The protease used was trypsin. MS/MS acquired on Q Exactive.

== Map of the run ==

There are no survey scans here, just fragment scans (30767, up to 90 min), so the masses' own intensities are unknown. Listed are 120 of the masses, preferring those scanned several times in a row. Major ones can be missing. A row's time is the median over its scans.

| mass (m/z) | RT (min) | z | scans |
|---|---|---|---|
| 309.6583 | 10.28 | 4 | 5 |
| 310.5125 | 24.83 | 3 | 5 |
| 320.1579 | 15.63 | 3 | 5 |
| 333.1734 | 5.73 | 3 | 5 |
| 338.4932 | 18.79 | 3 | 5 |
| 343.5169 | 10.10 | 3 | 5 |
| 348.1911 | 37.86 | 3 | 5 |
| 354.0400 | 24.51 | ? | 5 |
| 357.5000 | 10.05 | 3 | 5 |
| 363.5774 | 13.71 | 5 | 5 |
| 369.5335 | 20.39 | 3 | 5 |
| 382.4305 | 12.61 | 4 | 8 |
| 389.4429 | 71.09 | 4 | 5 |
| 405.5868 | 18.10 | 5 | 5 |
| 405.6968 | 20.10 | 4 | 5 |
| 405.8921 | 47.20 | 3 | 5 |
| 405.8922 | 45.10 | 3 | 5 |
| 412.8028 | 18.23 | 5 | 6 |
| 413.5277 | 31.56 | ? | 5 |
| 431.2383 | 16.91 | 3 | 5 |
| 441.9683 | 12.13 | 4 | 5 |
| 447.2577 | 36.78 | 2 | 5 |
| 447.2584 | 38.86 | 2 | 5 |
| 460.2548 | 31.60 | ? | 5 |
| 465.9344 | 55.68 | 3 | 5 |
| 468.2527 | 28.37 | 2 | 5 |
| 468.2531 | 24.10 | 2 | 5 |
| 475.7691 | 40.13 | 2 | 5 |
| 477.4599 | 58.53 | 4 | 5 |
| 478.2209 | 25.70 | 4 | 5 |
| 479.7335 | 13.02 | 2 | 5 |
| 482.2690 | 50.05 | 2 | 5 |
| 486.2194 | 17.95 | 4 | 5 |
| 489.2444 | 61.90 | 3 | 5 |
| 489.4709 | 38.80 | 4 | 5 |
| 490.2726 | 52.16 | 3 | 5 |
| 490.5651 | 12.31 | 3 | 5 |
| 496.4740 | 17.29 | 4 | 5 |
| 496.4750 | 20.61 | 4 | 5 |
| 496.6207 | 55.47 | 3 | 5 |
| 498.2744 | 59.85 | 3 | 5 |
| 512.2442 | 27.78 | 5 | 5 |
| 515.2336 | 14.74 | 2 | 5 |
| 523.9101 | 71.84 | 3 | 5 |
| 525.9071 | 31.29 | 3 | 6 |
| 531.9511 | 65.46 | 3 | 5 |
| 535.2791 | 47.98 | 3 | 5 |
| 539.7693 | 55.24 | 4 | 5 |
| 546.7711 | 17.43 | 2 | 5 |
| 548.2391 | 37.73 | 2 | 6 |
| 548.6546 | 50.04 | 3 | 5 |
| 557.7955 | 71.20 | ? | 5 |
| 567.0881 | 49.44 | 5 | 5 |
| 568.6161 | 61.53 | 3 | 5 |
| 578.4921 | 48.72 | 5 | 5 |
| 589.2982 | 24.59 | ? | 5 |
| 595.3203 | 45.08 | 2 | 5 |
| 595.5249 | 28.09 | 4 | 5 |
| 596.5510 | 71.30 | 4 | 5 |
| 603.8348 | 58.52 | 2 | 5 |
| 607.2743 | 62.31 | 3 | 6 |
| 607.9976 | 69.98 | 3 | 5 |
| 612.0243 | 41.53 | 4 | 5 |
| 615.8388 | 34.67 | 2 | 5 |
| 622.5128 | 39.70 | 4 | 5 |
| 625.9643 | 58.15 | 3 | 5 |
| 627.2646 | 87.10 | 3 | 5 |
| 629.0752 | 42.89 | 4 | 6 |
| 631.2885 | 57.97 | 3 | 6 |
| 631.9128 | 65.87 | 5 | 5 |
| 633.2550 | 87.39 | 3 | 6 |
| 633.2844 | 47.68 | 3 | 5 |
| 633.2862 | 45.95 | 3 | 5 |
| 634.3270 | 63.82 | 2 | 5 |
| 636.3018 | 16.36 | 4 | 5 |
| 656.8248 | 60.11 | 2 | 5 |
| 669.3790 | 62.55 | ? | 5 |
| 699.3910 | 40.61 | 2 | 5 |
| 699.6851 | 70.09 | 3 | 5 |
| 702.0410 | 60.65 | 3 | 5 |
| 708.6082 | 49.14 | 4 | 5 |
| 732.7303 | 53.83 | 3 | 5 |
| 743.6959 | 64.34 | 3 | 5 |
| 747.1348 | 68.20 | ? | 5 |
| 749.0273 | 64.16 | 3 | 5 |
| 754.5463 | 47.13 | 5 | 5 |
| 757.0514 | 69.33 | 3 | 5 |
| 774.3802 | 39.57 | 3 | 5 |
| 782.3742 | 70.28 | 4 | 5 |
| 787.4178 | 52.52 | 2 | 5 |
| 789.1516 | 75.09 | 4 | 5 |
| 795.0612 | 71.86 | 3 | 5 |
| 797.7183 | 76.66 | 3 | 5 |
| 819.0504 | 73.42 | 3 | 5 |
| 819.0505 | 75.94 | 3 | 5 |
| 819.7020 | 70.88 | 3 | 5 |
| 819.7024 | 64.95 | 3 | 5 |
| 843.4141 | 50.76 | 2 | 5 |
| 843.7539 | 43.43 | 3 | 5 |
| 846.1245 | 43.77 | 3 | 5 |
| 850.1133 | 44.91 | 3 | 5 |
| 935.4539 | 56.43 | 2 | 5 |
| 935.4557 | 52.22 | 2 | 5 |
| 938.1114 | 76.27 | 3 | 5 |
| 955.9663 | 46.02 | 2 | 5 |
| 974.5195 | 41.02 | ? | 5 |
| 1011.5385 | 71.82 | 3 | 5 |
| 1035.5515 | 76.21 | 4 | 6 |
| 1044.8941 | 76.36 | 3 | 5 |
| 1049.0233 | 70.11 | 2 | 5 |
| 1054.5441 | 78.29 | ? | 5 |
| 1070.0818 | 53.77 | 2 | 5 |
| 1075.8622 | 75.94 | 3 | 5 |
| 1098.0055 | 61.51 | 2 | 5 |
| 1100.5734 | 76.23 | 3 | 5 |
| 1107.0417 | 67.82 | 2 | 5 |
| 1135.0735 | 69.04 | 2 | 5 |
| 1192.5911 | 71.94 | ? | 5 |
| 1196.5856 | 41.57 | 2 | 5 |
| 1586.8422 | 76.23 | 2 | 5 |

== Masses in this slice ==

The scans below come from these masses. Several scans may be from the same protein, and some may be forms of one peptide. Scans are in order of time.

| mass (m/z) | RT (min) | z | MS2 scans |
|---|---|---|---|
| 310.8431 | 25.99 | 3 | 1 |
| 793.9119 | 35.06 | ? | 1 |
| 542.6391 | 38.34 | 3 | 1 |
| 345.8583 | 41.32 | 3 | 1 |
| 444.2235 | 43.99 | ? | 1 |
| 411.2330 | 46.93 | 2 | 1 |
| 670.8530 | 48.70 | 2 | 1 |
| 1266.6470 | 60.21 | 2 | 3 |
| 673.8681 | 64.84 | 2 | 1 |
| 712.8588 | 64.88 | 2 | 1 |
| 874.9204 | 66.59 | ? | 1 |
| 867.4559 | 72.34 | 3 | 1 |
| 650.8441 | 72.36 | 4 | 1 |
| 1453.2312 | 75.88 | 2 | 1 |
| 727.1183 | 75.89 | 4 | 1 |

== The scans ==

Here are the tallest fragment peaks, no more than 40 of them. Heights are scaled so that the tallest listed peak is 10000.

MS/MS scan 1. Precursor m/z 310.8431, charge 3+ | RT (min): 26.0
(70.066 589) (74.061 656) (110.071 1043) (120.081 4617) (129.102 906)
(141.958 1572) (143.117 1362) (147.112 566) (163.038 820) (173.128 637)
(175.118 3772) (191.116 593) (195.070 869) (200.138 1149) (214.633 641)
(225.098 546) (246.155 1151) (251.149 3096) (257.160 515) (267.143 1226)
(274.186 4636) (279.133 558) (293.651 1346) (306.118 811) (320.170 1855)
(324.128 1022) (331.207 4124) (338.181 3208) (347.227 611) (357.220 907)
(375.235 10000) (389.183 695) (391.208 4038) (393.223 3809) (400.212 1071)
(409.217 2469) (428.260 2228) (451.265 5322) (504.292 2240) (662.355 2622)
Sequences that fit:
1) LHSAFTVR - 0.99
Peak assignments: imm(T) 74.061 | imm(H) 110.071 | imm(F) 120.081 | y1 175.118 | internal-HS 225.098 | b2 251.149 | y2-NH3 257.160 | y2 274.186 | b3-H2O 320.170 | b3 338.181 | y3-H2O 357.220 | y3 375.235 | b4-H2O 391.208 | y7-H2O²⁺ 400.212 | b4 409.217 | y4-H2O 504.292 | y6-H2O 662.355

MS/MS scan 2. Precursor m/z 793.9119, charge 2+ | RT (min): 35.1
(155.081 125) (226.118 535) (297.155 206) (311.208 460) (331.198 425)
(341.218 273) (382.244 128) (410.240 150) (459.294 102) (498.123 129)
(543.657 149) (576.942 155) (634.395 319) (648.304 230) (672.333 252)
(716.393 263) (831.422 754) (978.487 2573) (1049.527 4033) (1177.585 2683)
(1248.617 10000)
Sequences that fit:
1) GPAIAQAFDAEGKPSK - 0.99
Peak assignments: b2 155.081 | b3 226.118 | y3 331.198 | a5 382.244 | b5 410.240 | y4 459.294 | y7 716.393 | y8 831.422 | y9 978.487 | y10 1049.527 | y11 1177.585 | y12 1248.617

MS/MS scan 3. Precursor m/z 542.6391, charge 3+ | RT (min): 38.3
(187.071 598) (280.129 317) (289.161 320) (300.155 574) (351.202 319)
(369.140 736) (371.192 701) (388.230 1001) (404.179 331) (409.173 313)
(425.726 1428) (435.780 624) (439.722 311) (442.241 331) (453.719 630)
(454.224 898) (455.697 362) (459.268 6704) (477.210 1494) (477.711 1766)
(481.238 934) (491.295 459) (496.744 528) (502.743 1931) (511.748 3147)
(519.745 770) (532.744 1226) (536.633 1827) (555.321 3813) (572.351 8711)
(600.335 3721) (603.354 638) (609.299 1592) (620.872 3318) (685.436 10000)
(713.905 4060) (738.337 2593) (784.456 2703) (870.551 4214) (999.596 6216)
Sequences that fit:
1) QAGELQEK(cam)LIAVNR - 0.90
Peak assignments: internal-GE 187.071 | y2 289.161 | internal-GEL 300.155 | b4-NH3 369.140 | internal-ELQ 371.192 | y3 388.230 | y7²⁺ 435.780 | y4-NH3 442.241 | y4 459.268 | b5-H2O 481.238 | y8-H2O²⁺ 491.295 | precursor-H2O³⁺ 536.633 | y5-NH3 555.321 | y5 572.351 | b6-H2O 609.299 | y10²⁺ 620.872 | y6 685.436 | y12²⁺ 713.905 | b7-H2O 738.337 | y7 870.551 | y8 999.596

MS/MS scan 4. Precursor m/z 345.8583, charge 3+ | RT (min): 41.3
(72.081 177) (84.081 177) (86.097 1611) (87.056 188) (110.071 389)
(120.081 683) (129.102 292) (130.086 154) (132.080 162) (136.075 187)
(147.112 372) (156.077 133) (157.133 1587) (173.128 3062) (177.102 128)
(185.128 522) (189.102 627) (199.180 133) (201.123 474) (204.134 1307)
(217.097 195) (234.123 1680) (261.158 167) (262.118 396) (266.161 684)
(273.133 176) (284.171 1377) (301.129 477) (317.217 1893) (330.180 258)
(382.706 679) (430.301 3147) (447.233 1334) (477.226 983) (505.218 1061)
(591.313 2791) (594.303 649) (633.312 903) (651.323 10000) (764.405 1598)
Sequences that fit:
1) SLALGFYHK - 0.99
Peak assignments: imm(K-NH3) 84.081 | imm(L/I) 86.097 | imm(H) 110.071 | imm(F) 120.081 | y1-H2O 129.102 | y1-NH3 130.086 | imm(Y) 136.075 | y1 147.112 | internal-LA-CO 157.133 | a2 173.128 | internal-LA 185.128 | b2 201.123 | y2-H2O 266.161 | internal-YH-CO 273.133 | y2 284.171 | internal-YH 301.129 | y6²⁺ 382.706 | y3 447.233 | internal-GFYH 505.218 | y4 594.303 | y5 651.323 | y6 764.405

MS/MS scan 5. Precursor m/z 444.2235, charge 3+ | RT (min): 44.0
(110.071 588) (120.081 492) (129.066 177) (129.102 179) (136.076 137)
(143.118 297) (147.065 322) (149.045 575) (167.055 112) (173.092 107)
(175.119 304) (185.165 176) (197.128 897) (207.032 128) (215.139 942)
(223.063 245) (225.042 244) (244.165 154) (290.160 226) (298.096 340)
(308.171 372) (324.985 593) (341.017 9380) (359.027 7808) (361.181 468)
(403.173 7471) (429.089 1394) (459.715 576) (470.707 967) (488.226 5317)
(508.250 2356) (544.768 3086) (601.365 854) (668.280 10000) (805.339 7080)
Sequences that fit:
1) EILGIHC(cam)FGER - 0.99
Peak assignments: imm(H) 110.071 | imm(F) 120.081 | y1 175.119 | a2 215.139 | internal-HC(cam) 298.096 | internal-GIH 308.171 | y3 361.181 | y6²⁺ 403.173 | y7²⁺ 459.715 | y8²⁺ 488.226 | y4 508.250 | y9²⁺ 544.768 | y5 668.280 | y6 805.339

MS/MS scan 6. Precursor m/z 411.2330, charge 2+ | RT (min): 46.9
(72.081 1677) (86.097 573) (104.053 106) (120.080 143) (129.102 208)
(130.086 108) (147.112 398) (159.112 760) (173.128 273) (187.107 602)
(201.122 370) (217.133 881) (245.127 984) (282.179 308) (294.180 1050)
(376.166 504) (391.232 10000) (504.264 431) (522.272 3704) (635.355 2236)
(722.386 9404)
Sequences that fit:
1) VSIMPFK - 0.99
Peak assignments: imm(V) 72.081 | imm(L/I) 86.097 | imm(M) 104.053 | imm(F) 120.080 | y1-H2O 129.102 | y1-NH3 130.086 | y1 147.112 | a2 159.112 | internal-SI-CO 173.128 | b2 187.107 | internal-SI 201.122 | internal-PF-CO 217.133 | internal-PF 245.127 | b3-H2O 282.179 | y2 294.180 | internal-MPF 376.166 | y3 391.232 | y4-H2O 504.264 | y4 522.272 | y5 635.355 | y6 722.386

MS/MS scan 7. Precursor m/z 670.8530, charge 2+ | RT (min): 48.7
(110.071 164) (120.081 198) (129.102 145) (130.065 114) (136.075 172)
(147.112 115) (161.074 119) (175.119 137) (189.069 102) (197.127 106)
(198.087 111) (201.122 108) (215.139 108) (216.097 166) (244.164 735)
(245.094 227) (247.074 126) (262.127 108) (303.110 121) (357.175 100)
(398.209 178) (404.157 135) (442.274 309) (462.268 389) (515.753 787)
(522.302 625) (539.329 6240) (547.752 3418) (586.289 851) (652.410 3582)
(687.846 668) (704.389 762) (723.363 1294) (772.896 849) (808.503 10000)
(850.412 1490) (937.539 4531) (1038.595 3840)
Sequences that fit:
1) GMNTEGVLPGPLR - 0.99
Peak assignments: a2 161.074 | y1 175.119 | b2 189.069 | internal-NT-H2O 198.087 | internal-NT 216.097 | b3 303.110 | b4 404.157 | y4 442.274 | y5-NH3 522.302 | y5 539.329 | y6 652.410 | y8 808.503 | y9 937.539 | y10 1038.595

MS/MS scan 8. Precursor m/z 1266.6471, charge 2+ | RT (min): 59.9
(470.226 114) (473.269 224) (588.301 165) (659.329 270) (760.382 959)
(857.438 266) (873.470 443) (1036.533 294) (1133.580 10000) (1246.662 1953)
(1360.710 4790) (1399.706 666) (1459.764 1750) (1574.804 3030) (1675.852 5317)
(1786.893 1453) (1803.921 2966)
Sequences that fit:
1) IELSSAQQTDVNLPYITADATGPK - 0.99
Peak assignments: y5 473.269 | y6 588.301 | y7 659.329 | y8 760.382 | b8 857.438 | y9 873.470 | y10 1036.533 | y11 1133.580 | y12 1246.662 | y13 1360.710 | b13 1399.706 | y14 1459.764 | y15 1574.804 | y16 1675.852 | y17-NH3 1786.893 | y17 1803.921

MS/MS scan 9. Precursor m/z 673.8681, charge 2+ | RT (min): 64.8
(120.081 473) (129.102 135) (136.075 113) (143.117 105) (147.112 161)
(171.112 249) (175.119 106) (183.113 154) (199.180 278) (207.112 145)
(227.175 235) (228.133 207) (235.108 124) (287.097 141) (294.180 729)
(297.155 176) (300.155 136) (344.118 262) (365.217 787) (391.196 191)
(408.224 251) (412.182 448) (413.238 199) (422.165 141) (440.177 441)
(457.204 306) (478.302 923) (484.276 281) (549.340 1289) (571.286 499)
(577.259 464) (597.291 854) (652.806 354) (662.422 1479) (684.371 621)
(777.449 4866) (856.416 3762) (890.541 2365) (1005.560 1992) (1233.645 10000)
Sequences that fit:
1) IGGNDLDIALAFK - 0.99
Peak assignments: imm(F) 120.081 | y1-H2O 129.102 | a2 143.117 | y1 147.112 | b2 171.112 | b3 228.133 | internal-GND 287.097 | y2 294.180 | internal-DIA 300.155 | internal-GGND 344.118 | y3 365.217 | internal-LDIA 413.238 | b5-NH3 440.177 | b5 457.204 | y4 478.302 | y5 549.340 | y6 662.422 | y7 777.449 | y8 890.541 | y9 1005.560 | y12 1233.645

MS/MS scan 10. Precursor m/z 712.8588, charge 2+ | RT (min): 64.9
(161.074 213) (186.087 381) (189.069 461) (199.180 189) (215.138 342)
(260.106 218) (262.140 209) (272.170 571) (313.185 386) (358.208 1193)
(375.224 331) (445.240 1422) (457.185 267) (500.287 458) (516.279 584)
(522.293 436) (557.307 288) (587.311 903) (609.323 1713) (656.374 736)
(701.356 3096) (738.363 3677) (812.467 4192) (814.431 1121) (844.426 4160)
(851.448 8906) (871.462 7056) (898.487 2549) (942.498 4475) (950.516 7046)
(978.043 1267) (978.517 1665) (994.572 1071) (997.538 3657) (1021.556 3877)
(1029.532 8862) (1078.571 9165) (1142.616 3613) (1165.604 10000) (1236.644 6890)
Sequences that fit:
1) GMASGAVIESFLDK - 0.99
Peak assignments: a2 161.074 | b2 189.069 | b3 260.106 | y2 262.140 | y3 375.224 | b6-H2O 457.185 | y4 522.293 | y5 609.323 | y6 738.363 | y7 851.448 | y8 950.516 | y9 1021.556 | y10 1078.571 | y11 1165.604 | y12 1236.644
Further peaks fit a co-eluting peptide: GQPSKPFVGVLSAGINAASPNK, charge 3, m/z 713.72; its peaks: b2 186.087 | y3 358.208 | y4 445.240 | y5 516.279 | y6 587.311 | y7 701.356 | y9 871.462 | y10 942.498 | b10 997.538 | y11 1029.532 | y12 1142.616

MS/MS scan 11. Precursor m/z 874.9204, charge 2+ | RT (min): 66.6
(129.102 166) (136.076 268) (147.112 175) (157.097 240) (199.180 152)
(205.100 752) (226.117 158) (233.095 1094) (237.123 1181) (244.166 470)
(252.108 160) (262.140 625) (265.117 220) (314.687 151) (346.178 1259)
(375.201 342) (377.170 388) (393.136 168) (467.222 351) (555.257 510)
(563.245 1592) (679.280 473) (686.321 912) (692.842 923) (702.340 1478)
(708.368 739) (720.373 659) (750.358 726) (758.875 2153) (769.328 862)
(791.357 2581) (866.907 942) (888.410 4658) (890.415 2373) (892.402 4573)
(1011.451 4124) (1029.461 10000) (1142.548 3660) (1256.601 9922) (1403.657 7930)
Sequences that fit:
1) TMLFNIHTLDWDDK - 0.99
Peak assignments: y1-H2O 129.102 | y1 147.112 | a2 205.100 | b2 233.095 | y2 262.140 | b3 346.178 | internal-LFN 375.201 | y3 377.170 | internal-HTLD 467.222 | y4 563.245 | y11²⁺ 702.340 | b6 720.373 | y12-NH3²⁺ 750.358 | y12²⁺ 758.875 | y6 791.357 | y7 892.402 | y8-H2O 1011.451 | y8 1029.461 | y9 1142.548 | y10 1256.601 | y11 1403.657

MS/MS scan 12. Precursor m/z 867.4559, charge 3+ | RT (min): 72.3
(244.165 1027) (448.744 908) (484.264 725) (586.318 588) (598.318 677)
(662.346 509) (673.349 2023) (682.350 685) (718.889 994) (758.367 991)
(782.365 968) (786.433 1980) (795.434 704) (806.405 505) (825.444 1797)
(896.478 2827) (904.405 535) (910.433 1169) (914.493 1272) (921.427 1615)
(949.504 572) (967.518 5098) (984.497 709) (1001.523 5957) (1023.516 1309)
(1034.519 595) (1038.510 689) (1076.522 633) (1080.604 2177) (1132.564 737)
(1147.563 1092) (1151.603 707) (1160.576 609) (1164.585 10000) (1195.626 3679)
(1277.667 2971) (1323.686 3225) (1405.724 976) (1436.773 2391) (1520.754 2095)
Sequences that fit:
1) ATLKPEGQAALDQLYSQLSNLDPK - 0.99
Peak assignments: y2 244.165 | b9²⁺ 448.744 | b10²⁺ 484.264 | y5 586.318 | b12²⁺ 598.318 | b13²⁺ 662.346 | y6 673.349 | b14²⁺ 718.889 | y7 786.433 | b8 825.444 | b9 896.478 | y8 914.493 | b10-H2O 949.504 | b10 967.518 | y9-NH3 984.497 | y9 1001.523 | b11 1080.604 | y10-NH3 1147.563 | y10 1164.585 | b12 1195.626 | y11 1277.667 | b13 1323.686 | y12 1405.724 | b14 1436.773 | y13 1520.754

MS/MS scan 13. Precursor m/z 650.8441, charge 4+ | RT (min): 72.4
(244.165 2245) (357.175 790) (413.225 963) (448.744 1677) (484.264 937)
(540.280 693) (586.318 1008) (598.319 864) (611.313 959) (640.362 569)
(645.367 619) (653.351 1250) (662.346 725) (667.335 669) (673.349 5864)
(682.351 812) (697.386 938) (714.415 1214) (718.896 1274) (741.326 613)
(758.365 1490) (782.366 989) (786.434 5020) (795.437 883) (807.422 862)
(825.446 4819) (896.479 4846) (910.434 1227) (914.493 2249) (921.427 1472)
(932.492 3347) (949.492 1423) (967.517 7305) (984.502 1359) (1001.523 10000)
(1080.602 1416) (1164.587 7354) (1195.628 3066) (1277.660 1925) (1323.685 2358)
Same neutral mass as scan 12, at another charge and at about the same time. Shared peaks include scan 12's y2, y5, y6, y7, y8, y9, y10 and y11.
Sequences that fit:
1) ATLKPEGQAALDQLYSQLSNLDPK - 0.99
Peak assignments: y2 244.165 | internal-LDQ 357.175 | b8²⁺ 413.225 | b9²⁺ 448.744 | b10²⁺ 484.264 | y5 586.318 | b12²⁺ 598.319 | b6 640.362 | b13²⁺ 662.346 | y6 673.349 | b7 697.386 | y7 786.434 | b8 825.446 | b9 896.479 | y8 914.493 | b10 967.517 | y9-NH3 984.502 | y9 1001.523 | b11 1080.602 | y10 1164.587 | b12 1195.628 | y11 1277.660 | b13 1323.685

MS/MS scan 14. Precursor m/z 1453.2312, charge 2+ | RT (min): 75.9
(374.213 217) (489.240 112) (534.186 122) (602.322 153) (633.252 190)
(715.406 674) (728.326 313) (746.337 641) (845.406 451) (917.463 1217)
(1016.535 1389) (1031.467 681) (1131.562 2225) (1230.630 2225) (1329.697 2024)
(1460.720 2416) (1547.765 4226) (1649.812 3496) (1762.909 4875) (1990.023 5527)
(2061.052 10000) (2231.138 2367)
Sequences that fit:
1) VLDDTMAVADILTSMVVDVSDLLDQAR - 0.99
Peak assignments: y3 374.213 | y4 489.240 | y5 602.322 | y6 715.406 | b7-H2O 728.326 | b7 746.337 | b8 845.406 | y8 917.463 | y9 1016.535 | b10 1031.467 | y10 1131.562 | y11 1230.630 | y12 1329.697 | y14 1547.765 | y18 1990.023 | y19 2061.052 | y21 2231.138

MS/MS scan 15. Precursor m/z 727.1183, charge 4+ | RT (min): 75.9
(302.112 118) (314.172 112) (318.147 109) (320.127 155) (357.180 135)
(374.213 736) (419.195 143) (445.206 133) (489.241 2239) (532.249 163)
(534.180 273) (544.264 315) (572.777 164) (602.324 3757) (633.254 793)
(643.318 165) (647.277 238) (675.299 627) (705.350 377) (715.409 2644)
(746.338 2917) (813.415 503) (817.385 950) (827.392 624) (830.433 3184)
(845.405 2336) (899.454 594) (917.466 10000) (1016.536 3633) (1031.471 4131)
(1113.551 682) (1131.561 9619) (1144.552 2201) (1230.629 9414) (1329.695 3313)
The same neutral mass as scan 14, in a different charge state and at about the same time. Recurring here: scan 14's y4, y5, y6, y8, y9, y10, y11 and y12.
Sequences that fit:
1) VLDDTMAVADILTSMVVDVSDLLDQAR - 0.99
Peak assignments: internal-VVD 314.172 | internal-SMV 318.147 | internal-TSM 320.127 | y3 374.213 | internal-TSMV 419.195 | y4 489.241 | b5 544.264 | y5 602.324 | b6 675.299 | y6 715.409 | b7 746.338 | y7-NH3 813.415 | b8-H2O 827.392 | y7 830.433 | b8 845.405 | y8-H2O 899.454 | y8 917.466 | y9 1016.536 | b10 1031.471 | y10-H2O 1113.551 | y10 1131.561 | b11 1144.552 | y11 1230.629 | y12 1329.695

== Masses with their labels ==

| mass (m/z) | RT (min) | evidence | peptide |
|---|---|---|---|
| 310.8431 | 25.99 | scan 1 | LHSAFTVR |
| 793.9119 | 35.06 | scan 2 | GPAIAQAFDAEGKPSK |
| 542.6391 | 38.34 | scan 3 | QAGELQEK(cam)LIAVNR |
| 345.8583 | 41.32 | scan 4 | SLALGFYHK |
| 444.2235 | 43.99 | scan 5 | EILGIHC(cam)FGER |
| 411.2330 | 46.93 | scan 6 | VSIMPFK |
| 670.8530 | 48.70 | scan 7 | GMNTEGVLPGPLR |
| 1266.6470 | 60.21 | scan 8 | IELSSAQQTDVNLPYITADATGPK |
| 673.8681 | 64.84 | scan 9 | IGGNDLDIALAFK |
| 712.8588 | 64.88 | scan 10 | GMASGAVIESFLDK |
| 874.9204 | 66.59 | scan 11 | TMLFNIHTLDWDDK |
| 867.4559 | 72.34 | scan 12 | ATLKPEGQAALDQLYSQLSNLDPK |
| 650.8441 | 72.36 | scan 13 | ATLKPEGQAALDQLYSQLSNLDPK |
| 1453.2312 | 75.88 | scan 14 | VLDDTMAVADILTSMVVDVSDLLDQAR |
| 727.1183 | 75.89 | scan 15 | VLDDTMAVADILTSMVVDVSDLLDQAR |